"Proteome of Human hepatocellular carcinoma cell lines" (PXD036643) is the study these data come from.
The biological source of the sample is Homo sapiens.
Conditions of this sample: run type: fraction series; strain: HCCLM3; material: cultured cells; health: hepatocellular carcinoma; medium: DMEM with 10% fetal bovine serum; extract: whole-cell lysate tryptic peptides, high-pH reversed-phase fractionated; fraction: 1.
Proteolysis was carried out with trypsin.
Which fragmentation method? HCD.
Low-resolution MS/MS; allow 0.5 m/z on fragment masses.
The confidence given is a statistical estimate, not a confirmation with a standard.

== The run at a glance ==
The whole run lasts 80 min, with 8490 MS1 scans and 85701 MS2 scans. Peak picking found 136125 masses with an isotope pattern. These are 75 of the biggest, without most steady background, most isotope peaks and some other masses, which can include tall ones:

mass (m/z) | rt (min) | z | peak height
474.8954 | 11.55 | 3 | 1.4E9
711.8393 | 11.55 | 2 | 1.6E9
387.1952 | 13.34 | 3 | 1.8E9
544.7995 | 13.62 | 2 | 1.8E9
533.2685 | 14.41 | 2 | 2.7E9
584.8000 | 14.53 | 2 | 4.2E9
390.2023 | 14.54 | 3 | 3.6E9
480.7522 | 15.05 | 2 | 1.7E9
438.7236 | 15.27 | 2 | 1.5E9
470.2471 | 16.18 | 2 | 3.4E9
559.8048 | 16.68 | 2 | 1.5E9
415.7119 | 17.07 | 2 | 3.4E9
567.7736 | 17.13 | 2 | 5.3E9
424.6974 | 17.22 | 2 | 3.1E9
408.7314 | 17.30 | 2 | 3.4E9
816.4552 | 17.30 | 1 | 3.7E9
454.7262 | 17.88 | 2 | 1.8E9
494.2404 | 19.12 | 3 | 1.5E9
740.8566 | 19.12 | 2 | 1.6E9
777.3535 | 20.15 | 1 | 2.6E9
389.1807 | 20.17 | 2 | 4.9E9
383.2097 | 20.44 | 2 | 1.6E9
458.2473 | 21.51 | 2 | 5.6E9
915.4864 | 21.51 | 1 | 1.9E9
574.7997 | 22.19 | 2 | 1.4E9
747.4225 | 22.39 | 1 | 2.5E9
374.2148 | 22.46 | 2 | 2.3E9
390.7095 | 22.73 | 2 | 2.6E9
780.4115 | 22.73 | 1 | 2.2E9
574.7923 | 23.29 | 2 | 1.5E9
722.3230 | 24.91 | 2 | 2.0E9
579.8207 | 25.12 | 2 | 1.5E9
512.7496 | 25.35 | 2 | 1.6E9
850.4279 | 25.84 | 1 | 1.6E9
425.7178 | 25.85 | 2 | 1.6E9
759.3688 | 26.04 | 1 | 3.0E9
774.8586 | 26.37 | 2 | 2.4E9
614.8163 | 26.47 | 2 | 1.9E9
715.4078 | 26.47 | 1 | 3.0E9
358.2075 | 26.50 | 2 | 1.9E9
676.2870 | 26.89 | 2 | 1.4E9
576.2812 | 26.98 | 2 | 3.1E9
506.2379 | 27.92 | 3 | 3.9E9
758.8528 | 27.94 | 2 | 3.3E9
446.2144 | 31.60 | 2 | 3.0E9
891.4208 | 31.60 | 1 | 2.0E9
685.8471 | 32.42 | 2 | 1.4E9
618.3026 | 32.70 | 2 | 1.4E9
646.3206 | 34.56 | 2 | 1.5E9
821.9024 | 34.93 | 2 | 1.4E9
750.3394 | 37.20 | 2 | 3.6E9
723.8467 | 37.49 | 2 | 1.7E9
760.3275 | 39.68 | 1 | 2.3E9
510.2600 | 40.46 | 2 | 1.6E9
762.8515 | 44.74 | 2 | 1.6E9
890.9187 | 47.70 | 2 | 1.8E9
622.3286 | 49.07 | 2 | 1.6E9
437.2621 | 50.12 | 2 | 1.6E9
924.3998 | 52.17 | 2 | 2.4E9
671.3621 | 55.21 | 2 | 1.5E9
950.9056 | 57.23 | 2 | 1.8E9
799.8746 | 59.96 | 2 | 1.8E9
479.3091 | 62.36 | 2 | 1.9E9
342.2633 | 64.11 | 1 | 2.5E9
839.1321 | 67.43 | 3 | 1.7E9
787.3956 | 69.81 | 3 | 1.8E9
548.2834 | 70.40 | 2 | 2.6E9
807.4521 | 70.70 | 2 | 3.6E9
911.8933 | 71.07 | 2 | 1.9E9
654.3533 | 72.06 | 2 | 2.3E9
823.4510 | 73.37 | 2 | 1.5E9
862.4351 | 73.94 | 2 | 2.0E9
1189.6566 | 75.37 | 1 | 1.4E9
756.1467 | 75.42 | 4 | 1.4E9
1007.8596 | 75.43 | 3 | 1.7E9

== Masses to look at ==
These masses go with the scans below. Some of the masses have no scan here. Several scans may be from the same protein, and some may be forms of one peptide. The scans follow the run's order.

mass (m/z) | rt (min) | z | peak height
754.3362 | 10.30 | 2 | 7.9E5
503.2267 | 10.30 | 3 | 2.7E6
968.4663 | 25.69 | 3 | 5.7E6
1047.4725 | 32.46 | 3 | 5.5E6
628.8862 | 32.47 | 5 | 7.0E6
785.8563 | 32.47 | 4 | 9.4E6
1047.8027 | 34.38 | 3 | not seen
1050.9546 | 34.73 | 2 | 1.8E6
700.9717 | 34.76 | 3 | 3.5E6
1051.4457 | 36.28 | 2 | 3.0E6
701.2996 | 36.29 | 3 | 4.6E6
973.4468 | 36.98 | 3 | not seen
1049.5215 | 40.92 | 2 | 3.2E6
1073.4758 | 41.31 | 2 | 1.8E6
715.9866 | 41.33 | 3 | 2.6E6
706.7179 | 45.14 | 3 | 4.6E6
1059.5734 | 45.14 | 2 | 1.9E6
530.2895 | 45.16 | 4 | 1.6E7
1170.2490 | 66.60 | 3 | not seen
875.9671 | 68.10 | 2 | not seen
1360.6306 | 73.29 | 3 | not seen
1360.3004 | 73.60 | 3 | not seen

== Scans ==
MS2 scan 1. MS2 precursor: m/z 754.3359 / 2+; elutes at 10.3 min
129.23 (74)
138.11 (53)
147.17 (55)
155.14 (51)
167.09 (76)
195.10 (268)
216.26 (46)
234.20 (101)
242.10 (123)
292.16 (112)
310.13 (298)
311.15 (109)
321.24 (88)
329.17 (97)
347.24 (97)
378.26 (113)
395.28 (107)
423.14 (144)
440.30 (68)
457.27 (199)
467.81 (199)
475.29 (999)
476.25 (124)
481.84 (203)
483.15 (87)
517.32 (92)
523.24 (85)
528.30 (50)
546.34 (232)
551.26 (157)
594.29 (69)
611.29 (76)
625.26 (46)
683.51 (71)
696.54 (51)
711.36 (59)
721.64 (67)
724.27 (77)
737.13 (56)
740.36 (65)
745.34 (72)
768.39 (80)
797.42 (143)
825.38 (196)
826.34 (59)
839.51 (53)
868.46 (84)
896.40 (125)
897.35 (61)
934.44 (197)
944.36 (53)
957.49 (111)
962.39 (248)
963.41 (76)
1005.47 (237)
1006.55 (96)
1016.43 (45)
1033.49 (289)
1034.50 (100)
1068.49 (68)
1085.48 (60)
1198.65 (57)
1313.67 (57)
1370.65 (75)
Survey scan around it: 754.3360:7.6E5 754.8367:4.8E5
Hits:
* HGDIQC(cam)GGHAPGSSK	confident
Marked peaks:
* 129.23 = y1-H2O
* 147.17 = y1
* 167.09 = a2
* 195.10 = b2
* 216.26 = y2-H2O
* 234.20 = y2
* 292.16 = b3-H2O
* 310.13 = b3
* 321.24 = y3
* 378.26 = y4
* 395.28 = a4
* 423.14 = b4
* 457.27 = y5-H2O
* 475.29 = y5
* 476.25 = y5 isotope
* 481.84 = b9++
* 517.32 = b10++
* 523.24 = a5
* 528.30 = y6-H2O
* 546.34 = y6
* 551.26 = b5
* 594.29 = b12++
* 711.36 = b6
* 745.34 = precursor-H2O++
* 768.39 = b7
* 797.42 = y9
* 825.38 = b8
* 826.34 = b8 isotope
* 934.44 = a9
* 944.36 = b9-H2O
* 957.49 = y10
* 962.39 = b9
* 963.41 = b9 isotope
* 1005.47 = a10
* 1016.43 = b10-NH3
* 1033.49 = b10
* 1034.50 = b10 isotope
* 1068.49 = y11-NH3
* 1085.48 = y11
* 1198.65 = y12
* 1313.67 = y13
* 1370.65 = y14

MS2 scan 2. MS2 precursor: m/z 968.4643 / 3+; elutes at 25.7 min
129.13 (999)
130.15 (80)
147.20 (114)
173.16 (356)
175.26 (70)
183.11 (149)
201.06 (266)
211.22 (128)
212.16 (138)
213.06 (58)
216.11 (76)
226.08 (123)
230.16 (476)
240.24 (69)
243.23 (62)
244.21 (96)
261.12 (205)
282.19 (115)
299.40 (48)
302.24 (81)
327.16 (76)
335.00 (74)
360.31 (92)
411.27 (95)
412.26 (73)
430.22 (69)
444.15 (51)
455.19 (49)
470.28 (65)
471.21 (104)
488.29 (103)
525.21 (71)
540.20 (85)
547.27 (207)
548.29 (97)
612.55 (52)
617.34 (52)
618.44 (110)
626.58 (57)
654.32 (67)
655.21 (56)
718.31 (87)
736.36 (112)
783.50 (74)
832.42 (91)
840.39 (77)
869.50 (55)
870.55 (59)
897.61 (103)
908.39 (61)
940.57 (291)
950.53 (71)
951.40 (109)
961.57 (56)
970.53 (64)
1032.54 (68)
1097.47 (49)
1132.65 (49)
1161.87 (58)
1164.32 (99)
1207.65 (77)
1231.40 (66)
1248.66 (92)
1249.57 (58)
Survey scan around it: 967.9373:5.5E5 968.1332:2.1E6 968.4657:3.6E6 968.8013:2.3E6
Hits:
* SLTKPLAENEEGEKQSEAENTEQVNK selected as M+1	likely
* SLTKPLAEN(deam)EEGEKQSEAENTEQVNK	unlikely
* SLTKPLAENEEGEKQ(deam)SEAENTEQVNK	unlikely
Marked peaks (top candidate):
* 129.13 = y1-H2O
* 147.20 = y1
* 173.16 = a2
* 183.11 = b2-H2O
* 201.06 = b2
* 243.23 = y2-H2O
* 244.21 = y2-NH3
* 261.12 = y2
* 302.24 = b3
* 360.31 = y3
* 430.22 = b4
* 470.28 = y4-H2O
* 471.21 = y4-NH3
* 488.29 = y4
* 617.34 = y5
* 718.31 = y6
* 832.42 = y7
* 840.39 = b8
* 961.57 = y8
* 1032.54 = y9
* 1248.66 = y11
* 1249.57 = y11 isotope

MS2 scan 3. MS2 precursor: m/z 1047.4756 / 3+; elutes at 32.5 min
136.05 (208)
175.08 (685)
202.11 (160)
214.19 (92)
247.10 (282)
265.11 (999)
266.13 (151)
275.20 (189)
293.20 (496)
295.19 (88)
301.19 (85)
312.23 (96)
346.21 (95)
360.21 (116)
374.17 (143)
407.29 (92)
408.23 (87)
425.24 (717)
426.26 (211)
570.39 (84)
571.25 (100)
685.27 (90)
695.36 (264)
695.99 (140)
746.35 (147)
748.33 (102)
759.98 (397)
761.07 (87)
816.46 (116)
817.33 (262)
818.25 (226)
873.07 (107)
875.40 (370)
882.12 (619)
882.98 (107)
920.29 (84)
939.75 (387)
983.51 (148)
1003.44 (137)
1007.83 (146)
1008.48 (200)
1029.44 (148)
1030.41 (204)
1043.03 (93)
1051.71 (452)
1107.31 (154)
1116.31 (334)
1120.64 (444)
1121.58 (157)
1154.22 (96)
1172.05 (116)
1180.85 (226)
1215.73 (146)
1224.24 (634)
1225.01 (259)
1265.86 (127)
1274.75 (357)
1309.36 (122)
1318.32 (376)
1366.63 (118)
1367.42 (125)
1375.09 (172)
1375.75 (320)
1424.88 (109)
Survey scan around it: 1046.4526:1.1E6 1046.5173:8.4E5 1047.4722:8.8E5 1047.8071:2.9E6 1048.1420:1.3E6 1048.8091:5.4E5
Hits:
* EYVNSTSEESHDEDEIRPVQQQDLHR	confident
Marked peaks:
* 136.05 = immonium Y
* 175.08 = y1
* 265.11 = a2
* 275.20 = b2-H2O
* 293.20 = b2
* 295.19 = y2-NH3
* 312.23 = y2
* 374.17 = b3-H2O
* 407.29 = y3-H2O
* 425.24 = y3
* 426.26 = y3 isotope
* 695.36 = y11++ or y17-H2O+++
* 759.98 = y12++
* 816.46 = y20+++
* 817.33 = y13++
* 882.12 = y14++
* 939.75 = y15++
* 1008.48 = y16++
* 1051.71 = y17++
* 1116.31 = y18++
* 1120.64 = y9
* 1121.58 = y9 isotope
* 1180.85 = y19++
* 1224.24 = y20++
* 1274.75 = y21++
* 1318.32 = y22++
* 1375.09 = y23++
* 1424.88 = y24++

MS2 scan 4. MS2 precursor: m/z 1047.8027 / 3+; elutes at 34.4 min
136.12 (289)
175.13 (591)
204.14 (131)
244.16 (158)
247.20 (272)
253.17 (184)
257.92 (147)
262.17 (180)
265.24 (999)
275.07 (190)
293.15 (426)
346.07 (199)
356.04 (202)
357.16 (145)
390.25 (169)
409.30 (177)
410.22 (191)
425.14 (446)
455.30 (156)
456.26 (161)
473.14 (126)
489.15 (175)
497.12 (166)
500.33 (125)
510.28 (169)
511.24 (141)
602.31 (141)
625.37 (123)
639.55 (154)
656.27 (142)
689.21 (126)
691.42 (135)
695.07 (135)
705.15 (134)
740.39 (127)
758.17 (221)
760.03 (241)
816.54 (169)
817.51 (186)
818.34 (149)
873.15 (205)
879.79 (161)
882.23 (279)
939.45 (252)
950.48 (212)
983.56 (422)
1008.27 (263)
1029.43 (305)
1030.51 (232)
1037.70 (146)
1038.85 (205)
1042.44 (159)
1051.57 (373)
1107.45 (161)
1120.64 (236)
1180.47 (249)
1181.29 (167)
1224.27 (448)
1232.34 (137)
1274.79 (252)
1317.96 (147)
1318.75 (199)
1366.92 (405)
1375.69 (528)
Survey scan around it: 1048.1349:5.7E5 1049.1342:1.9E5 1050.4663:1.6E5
Against scan 3, the neutral mass is about 0.98 Da heavier. Recurring here: that scan's y14++, y15++, y16++, y17++, y19++, y20++, y20+++ and y21++.
Hits:
* EYVN(deam)STSEESHDEDEIRPVQQQDLHR	probable
Marked peaks:
* 136.12 = immonium Y
* 175.13 = y1
* 265.24 = a2
* 275.07 = b2-H2O
* 293.15 = b2
* 425.14 = y3
* 489.15 = b4-H2O
* 760.03 = y12++
* 816.54 = y20+++
* 817.51 = y13++
* 882.23 = y14++
* 939.45 = y15++
* 1008.27 = y16++
* 1051.57 = y17++
* 1120.64 = y9
* 1180.47 = y19++
* 1224.27 = y20++
* 1274.79 = y21++
* 1375.69 = y23++

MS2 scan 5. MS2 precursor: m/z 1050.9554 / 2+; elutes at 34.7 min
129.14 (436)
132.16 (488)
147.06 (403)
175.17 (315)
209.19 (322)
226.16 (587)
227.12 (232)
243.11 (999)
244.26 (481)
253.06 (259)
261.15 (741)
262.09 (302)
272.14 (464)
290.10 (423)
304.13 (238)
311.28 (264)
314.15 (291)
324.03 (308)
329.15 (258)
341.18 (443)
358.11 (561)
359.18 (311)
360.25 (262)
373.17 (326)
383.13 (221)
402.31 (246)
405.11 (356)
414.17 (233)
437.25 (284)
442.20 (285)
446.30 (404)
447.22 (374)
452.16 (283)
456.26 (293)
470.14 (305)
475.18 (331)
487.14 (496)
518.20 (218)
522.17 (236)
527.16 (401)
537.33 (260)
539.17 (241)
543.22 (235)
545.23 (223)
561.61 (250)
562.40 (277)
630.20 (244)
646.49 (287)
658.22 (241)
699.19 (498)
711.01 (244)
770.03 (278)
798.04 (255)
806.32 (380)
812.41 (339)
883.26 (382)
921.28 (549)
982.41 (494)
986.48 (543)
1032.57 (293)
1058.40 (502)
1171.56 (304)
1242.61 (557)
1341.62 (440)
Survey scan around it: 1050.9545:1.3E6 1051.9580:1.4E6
Hits:
* NQDEC(cam)IVALHDC(cam)NGDVNK	confident
Marked peaks:
* 129.14 = y1-H2O
* 147.06 = y1
* 243.11 = b2
* 261.15 = y2
* 358.11 = b3
* 360.25 = y3
* 470.14 = b4-NH3
* 475.18 = y4
* 487.14 = b4
* 630.20 = b5-NH3
* 646.49 = y6
* 806.32 = y7
* 921.28 = y8
* 1058.40 = y9
* 1171.56 = y10
* 1242.61 = y11
* 1341.62 = y12

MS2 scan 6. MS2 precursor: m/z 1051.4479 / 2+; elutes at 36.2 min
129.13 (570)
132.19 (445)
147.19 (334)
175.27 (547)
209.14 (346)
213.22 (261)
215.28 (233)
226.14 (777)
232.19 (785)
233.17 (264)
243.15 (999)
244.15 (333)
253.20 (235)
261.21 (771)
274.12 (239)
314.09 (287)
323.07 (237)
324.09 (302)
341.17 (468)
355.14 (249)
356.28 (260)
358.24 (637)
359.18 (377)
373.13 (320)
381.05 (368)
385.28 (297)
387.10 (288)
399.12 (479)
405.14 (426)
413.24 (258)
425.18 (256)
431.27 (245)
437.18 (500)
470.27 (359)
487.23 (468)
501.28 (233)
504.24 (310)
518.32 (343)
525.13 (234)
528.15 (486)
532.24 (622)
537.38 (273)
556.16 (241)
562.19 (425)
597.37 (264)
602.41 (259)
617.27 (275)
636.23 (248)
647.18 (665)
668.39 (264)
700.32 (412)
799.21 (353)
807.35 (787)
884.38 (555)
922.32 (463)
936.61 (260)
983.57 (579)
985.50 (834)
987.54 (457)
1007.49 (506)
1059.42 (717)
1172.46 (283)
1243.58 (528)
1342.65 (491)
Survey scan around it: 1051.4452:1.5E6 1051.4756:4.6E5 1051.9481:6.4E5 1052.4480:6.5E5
Against scan 5, the neutral mass is about 0.98 Da heavier. Shared peaks include that scan's b2, b3, b4, y1 and y2.
Hits:
* NQDEC(cam)IVALHDC(cam)N(deam)GDVNK	confident
Marked peaks:
* 129.13 = y1-H2O
* 147.19 = y1
* 215.28 = a2
* 226.14 = b2-NH3
* 243.15 = b2
* 261.21 = y2
* 341.17 = b3-NH3
* 358.24 = b3
* 487.23 = b4
* 532.24 = y5
* 647.18 = b5 or y6
* 807.35 = y7
* 922.32 = y8
* 1059.42 = y9
* 1172.46 = y10
* 1243.58 = y11
* 1342.65 = y12

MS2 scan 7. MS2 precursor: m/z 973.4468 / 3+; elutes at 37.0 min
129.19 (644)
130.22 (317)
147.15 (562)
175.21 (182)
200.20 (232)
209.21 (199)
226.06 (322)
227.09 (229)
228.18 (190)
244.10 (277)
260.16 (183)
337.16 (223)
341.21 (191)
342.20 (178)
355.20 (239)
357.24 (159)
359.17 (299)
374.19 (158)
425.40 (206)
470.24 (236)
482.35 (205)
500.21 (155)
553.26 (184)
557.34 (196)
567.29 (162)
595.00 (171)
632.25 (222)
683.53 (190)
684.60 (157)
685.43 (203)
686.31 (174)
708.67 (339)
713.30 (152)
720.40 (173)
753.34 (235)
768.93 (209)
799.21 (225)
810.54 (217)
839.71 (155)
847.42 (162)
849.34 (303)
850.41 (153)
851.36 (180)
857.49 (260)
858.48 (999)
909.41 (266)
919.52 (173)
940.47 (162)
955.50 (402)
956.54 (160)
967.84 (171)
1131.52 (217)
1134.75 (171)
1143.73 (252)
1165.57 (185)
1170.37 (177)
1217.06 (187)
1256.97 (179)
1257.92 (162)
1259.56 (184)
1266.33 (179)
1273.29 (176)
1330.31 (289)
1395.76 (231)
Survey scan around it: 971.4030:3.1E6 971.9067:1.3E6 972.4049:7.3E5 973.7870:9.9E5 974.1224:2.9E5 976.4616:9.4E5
Hits:
* KPEDNENLDDKDDDTTRVDESLNIK	probable
Marked peaks:
* 129.19 = y1-H2O
* 147.15 = y1
* 209.21 = b2-NH3
* 226.06 = b2
* 260.16 = y2
* 337.16 = b3-H2O
* 355.20 = b3
* 357.24 = b6++ or y3-NH3
* 374.19 = y3
* 470.24 = b4
* 557.34 = y5-NH3
* 567.29 = b5-NH3
* 685.43 = y6-H2O or a6
* 713.30 = b6
* 753.34 = y13++
* 849.34 = b22+++
* 940.47 = b8
* 967.84 = precursor-H2O+++
* 1170.37 = b10
* 1273.29 = b22++
* 1330.31 = b23++
* 1395.76 = y24++

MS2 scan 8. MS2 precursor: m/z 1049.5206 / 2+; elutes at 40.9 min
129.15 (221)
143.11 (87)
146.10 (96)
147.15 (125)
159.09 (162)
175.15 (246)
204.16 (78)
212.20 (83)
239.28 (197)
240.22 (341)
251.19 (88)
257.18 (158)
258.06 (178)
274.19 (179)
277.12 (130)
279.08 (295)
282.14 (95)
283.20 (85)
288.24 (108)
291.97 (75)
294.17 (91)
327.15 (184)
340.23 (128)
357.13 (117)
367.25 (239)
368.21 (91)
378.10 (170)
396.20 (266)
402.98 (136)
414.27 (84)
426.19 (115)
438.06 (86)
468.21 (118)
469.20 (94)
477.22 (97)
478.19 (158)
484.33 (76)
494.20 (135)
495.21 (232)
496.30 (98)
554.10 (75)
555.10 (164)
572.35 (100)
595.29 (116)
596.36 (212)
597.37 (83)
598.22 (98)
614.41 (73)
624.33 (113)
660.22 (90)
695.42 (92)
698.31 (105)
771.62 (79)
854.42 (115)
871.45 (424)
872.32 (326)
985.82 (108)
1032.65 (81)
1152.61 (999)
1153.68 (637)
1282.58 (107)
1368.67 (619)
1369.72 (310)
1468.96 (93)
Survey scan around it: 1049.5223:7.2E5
Hits:
* QQSSVTVSEPLAPNQEEVR	confident
Marked peaks:
* 175.15 = y1
* 240.22 = b2-NH3
* 257.18 = b2 or y2-NH3
* 274.19 = y2
* 327.15 = b3-NH3
* 414.27 = b4-NH3
* 614.41 = b6-NH3
* 660.22 = y5
* 854.42 = y7-NH3
* 871.45 = y7
* 1152.61 = y10
* 1153.68 = y10 isotope
* 1368.67 = y12
* 1369.72 = y12 isotope

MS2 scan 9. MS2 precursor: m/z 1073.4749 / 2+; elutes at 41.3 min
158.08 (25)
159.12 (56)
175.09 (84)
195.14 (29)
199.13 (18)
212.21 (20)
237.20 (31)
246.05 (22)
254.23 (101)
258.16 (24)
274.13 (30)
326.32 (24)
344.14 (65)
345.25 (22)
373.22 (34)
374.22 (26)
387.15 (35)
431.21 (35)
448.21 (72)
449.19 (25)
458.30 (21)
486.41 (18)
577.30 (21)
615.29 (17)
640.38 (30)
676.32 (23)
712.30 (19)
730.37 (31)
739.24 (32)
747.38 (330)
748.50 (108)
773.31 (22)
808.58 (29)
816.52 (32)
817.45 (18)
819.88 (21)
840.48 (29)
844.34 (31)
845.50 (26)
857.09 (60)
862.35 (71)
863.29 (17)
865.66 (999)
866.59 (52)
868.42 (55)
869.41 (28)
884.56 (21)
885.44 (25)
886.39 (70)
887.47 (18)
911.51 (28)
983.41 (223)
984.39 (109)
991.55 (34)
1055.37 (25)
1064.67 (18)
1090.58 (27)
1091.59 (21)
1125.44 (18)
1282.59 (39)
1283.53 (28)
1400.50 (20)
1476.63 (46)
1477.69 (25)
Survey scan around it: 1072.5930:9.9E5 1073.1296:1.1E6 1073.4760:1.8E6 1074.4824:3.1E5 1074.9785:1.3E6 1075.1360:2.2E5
Hits:
* EATDPRPC(cam)EVEN(deam)AVESWR	confident
Marked peaks:
* 158.08 = y1-NH3
* 159.12 = immonium W
* 175.09 = y1
* 274.13 = a3
* 344.14 = y2-NH3
* 431.21 = y3-NH3
* 448.21 = y3
* 449.19 = y3 isotope
* 577.30 = y4
* 676.32 = y5
* 730.37 = y6-NH3
* 747.38 = y6
* 748.50 = y6 isotope
* 844.34 = y7-H2O
* 862.35 = y7
* 863.29 = y7 isotope
* 865.66 = y14++
* 991.55 = y8
* 1090.58 = y9
* 1091.59 = y9 isotope
* 1476.63 = y12
* 1477.69 = y12 isotope

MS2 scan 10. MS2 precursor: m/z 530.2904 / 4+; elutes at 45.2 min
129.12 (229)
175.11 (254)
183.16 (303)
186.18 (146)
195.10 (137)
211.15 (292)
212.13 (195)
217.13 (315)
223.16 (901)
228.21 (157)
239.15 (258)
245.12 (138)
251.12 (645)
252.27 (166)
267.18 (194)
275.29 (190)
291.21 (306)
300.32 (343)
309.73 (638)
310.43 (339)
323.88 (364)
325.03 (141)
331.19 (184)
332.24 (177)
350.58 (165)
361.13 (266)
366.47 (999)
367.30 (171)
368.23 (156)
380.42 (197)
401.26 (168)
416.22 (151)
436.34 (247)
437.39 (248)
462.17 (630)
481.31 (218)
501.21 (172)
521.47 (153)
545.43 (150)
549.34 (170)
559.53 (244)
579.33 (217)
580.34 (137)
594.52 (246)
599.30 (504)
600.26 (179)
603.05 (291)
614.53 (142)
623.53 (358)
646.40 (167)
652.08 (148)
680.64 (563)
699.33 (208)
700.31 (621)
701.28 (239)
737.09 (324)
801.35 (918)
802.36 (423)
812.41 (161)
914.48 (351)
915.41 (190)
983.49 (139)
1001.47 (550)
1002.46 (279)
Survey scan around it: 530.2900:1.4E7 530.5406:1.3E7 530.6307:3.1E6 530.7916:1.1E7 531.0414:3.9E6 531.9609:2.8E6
Hits:
* HIGKPLLGGPFSLTTHTGER	confident
Marked peaks:
* 175.11 = y1
* 223.16 = a2
* 251.12 = b2
* 267.18 = b5++
* 300.32 = y5++
* 323.88 = b6++
* 361.13 = y3
* 380.42 = b7++
* 401.26 = y7++
* 436.34 = b4
* 437.39 = b9++
* 462.17 = y4
* 501.21 = y9++
* 559.53 = b11++
* 599.30 = y5
* 600.26 = y5 isotope
* 603.05 = b12++
* 623.53 = y11++
* 646.40 = b6
* 652.08 = y12++
* 680.64 = y13++
* 700.31 = y6
* 701.28 = y6 isotope
* 737.09 = y14++
* 801.35 = y7
* 802.36 = y7 isotope
* 914.48 = y8
* 915.41 = y8 isotope
* 983.49 = y9-H2O
* 1001.47 = y9
* 1002.46 = y9 isotope

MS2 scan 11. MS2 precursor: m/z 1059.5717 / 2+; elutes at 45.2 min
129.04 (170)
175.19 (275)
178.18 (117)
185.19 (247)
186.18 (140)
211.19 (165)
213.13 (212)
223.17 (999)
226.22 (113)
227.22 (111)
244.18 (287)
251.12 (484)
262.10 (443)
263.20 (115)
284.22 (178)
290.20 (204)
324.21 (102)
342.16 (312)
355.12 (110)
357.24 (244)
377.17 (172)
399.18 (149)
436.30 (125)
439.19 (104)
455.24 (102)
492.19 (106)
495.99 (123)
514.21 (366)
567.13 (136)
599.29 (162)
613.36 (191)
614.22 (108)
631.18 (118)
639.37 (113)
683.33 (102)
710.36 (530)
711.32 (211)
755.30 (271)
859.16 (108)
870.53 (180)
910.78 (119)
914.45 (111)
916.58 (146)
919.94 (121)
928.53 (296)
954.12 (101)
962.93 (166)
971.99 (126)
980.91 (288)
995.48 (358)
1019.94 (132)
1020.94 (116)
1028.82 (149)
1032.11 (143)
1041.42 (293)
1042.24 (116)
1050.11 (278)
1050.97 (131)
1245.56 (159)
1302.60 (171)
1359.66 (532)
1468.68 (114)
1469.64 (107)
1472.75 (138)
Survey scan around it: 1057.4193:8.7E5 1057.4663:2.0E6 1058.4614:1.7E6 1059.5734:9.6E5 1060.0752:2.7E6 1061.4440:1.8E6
Same neutral mass as scan 10, in a different charge state and at about the same time. The peaks in common include scan 10's b2, b4, y1, y5 and y8.
Hits:
* HIGKPLLGGPFSLTTHTGER	confident
Marked peaks:
* 175.19 = y1
* 223.17 = a2
* 251.12 = b2
* 290.20 = b3-H2O
* 436.30 = b4
* 599.29 = y5
* 683.33 = y6-NH3
* 710.36 = b14++
* 914.45 = y8
* 1245.56 = y11
* 1302.60 = y12
* 1359.66 = y13
* 1472.75 = y14

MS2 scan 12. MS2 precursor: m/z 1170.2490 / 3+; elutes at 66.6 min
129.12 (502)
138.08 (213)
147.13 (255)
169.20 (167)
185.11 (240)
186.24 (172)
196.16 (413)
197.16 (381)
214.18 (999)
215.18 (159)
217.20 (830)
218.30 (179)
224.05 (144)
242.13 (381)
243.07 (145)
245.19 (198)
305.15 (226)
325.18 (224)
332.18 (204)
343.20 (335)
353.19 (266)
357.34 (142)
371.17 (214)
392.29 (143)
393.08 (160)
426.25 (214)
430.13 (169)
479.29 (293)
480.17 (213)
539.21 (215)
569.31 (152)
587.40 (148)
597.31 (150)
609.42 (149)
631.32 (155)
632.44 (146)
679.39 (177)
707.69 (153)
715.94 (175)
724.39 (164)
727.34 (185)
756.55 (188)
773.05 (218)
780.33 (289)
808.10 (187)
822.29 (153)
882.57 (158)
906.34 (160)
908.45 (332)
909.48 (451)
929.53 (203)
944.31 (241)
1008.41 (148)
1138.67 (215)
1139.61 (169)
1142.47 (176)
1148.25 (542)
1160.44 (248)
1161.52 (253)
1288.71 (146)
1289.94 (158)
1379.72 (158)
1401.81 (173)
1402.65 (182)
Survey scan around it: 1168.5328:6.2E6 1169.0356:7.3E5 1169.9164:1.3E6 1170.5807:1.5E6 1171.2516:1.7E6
Hits:
* ESDDPVAC(cam)IHFTAEGEVTFKSILFVPTFVPR	possible
* QLQQQQQQPPSQLC(cam)TAPASSHERASM(ox)IDKAK selected as M+1	unlikely
The fragments do not clearly separate these candidates.
Marked peaks (top candidate):
* 217.20 = b2
* 332.18 = b3
* 353.19 = y3-H2O
* 371.17 = y3
* 929.53 = b17++
* 1161.52 = b21++

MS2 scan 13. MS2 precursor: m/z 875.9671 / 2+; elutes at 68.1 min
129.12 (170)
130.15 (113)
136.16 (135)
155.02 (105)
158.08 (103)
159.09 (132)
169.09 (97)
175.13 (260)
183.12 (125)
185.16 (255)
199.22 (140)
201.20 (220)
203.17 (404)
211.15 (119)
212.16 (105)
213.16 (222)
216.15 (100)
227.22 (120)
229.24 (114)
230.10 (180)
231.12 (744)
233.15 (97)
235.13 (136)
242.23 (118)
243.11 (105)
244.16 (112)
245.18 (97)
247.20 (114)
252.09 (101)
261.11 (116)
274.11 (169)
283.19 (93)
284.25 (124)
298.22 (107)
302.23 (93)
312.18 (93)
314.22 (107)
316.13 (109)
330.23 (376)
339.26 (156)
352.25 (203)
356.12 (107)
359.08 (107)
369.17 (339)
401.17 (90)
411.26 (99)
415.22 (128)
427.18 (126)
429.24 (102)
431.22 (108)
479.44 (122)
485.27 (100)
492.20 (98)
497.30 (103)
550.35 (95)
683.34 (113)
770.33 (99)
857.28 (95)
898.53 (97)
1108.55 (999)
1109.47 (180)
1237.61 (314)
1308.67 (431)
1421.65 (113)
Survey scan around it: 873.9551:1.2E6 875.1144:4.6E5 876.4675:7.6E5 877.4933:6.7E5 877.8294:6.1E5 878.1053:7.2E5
Hits:
* MVVIAEPLQSWQPPR	confident
Marked peaks:
* 158.08 = y1-NH3
* 159.09 = immonium W
* 175.13 = y1
* 203.17 = a2
* 213.16 = b2-H2O
* 231.12 = b2
* 302.23 = a3
* 312.18 = b3-H2O
* 330.23 = b3
* 369.17 = y3
* 415.22 = a4
* 497.30 = y4
* 683.34 = y5
* 770.33 = y6
* 898.53 = y7
* 1108.55 = y9
* 1109.47 = y9 isotope
* 1237.61 = y10
* 1308.67 = y11
* 1421.65 = y12

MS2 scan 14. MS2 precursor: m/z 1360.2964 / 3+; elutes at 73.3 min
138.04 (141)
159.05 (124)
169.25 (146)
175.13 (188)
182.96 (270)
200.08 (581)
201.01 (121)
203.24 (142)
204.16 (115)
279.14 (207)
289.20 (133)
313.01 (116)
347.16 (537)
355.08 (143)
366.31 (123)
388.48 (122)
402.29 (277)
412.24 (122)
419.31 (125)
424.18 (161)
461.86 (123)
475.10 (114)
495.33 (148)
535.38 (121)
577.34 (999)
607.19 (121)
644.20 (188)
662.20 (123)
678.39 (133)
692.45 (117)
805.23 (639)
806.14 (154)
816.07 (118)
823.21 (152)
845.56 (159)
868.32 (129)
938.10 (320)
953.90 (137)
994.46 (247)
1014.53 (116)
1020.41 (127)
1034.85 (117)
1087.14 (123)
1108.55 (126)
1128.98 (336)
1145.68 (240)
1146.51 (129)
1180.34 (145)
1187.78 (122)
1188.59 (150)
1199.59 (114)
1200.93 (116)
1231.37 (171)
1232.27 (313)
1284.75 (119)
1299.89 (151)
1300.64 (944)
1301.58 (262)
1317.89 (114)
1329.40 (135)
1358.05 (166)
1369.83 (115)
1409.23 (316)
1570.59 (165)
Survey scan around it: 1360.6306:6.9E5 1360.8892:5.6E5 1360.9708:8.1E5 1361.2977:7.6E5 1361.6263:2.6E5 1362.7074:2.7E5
Hits:
* AQFMSLWDGLDTDHSC(cam)QVIVMGATNRPQDLDSAIMR	confident
Marked peaks:
* 159.05 = immonium W
* 175.13 = y1
* 200.08 = b2
* 289.20 = y5++ or y2-NH3
* 347.16 = b3
* 402.29 = y3-NH3
* 419.31 = y3
* 577.34 = y5
* 678.39 = b6
* 692.45 = y6
* 805.23 = y7
* 806.14 = y7 isotope
* 938.10 = y17++
* 994.46 = y18++
* 1108.55 = y20++
* 1145.68 = y10
* 1146.51 = y10 isotope
* 1358.05 = y24++

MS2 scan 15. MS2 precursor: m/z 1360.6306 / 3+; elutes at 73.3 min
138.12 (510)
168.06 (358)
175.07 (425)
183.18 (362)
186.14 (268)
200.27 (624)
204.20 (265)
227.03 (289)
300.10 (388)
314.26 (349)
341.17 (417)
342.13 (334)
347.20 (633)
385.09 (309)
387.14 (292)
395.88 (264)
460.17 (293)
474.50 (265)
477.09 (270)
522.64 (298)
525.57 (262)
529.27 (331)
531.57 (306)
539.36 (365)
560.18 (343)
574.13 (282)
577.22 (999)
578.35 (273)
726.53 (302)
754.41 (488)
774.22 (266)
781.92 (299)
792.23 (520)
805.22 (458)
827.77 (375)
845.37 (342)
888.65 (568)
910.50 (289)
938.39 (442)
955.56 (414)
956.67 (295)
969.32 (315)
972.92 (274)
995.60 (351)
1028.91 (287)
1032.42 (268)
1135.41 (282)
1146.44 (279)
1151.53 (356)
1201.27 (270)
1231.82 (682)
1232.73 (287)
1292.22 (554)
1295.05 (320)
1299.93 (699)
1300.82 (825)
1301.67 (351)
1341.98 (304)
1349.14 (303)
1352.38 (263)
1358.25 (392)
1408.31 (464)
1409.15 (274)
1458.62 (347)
Hits:
* AQFMSLWDGLDTDHSC(cam)QVIVMGATNRPQDLDSAIMR selected as M+1	likely
* AQFMSLWDGLDTDHSC(cam)QVIVMGATNRPQ(deam)DLDSAIMR	unlikely
* AQFMSLWDGLDTDHSC(cam)QVIVMGATN(deam)RPQDLDSAIMR	unlikely
Marked peaks (top candidate):
* 175.07 = y1
* 347.20 = b3
* 460.17 = b4-H2O
* 577.22 = y5
* 578.35 = y5 isotope
* 805.22 = y7
* 1201.27 = y32+++
* 1231.82 = y22++
* 1299.93 = y23++
* 1408.31 = y25++

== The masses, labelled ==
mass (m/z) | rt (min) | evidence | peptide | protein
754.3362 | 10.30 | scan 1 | HGDIQC(cam)GGHAPGSSK | PLXNB2
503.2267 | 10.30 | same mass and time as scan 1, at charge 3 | HGDIQC(cam)GGHAPGSSK | PLXNB2
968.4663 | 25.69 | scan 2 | SLTKPLAENEEGEKQSEAENTEQVNK selected as M+1 (modification uncertain) | FAM114A2
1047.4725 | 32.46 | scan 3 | EYVNSTSEESHDEDEIRPVQQQDLHR | ATAD1
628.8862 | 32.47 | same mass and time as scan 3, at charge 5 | EYVNSTSEESHDEDEIRPVQQQDLHR | ATAD1
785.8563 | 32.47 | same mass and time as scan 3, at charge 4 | EYVNSTSEESHDEDEIRPVQQQDLHR | ATAD1
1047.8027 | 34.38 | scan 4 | EYVN(deam)STSEESHDEDEIRPVQQQDLHR | ATAD1
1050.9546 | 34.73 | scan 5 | NQDEC(cam)IVALHDC(cam)NGDVNK | UBAP2
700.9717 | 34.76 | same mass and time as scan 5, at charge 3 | NQDEC(cam)IVALHDC(cam)NGDVNK | UBAP2
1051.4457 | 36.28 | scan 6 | NQDEC(cam)IVALHDC(cam)N(deam)GDVNK | UBAP2
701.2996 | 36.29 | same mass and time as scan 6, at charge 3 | NQDEC(cam)IVALHDC(cam)N(deam)GDVNK | UBAP2
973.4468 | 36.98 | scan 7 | KPEDNENLDDKDDDTTRVDESLNIK | ARID4B
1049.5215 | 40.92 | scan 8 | QQSSVTVSEPLAPNQEEVR | ARID4B
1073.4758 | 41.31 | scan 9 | EATDPRPC(cam)EVEN(deam)AVESWR | CAPZA2
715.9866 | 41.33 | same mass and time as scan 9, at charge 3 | EATDPRPC(cam)EVEN(deam)AVESWR | CAPZA2
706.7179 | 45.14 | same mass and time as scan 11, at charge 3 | HIGKPLLGGPFSLTTHTGER | SCO1
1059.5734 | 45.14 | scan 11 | HIGKPLLGGPFSLTTHTGER | SCO1
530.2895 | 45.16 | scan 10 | HIGKPLLGGPFSLTTHTGER | SCO1
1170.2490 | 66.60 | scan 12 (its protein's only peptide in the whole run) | ESDDPVAC(cam)IHFTAEGEVTFKSILFVPTFVPR (only a guess) | HSP90B2P, if the peptide is right (rests on one peptide)
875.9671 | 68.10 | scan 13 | MVVIAEPLQSWQPPR | PLXNB2
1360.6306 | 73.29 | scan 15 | AQFMSLWDGLDTDHSC(cam)QVIVMGATNRPQDLDSAIMR selected as M+1 (modification uncertain) | ATAD1
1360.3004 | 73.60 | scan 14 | AQFMSLWDGLDTDHSC(cam)QVIVMGATNRPQDLDSAIMR | ATAD1

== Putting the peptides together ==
- Scans 1 and 13: 2 peptides of Plexin-B2 (PLXNB2, O15031). These scans cover residues 346-360 and 1016-1030 of its 1838 residues.
- Scans 3, 4, 14 and 15: 2 peptides of Outer mitochondrial transmembrane helix translocase (ATAD1, Q8NBU5). These scans cover residues 214-249 and 313-338 of its 361 residues.
- Scans 7 and 8: 2 peptides of AT-rich interactive domain-containing protein 4B (ARID4B, Q4LE39). These scans cover residues 493-517 and 1041-1059 of its 1312 residues.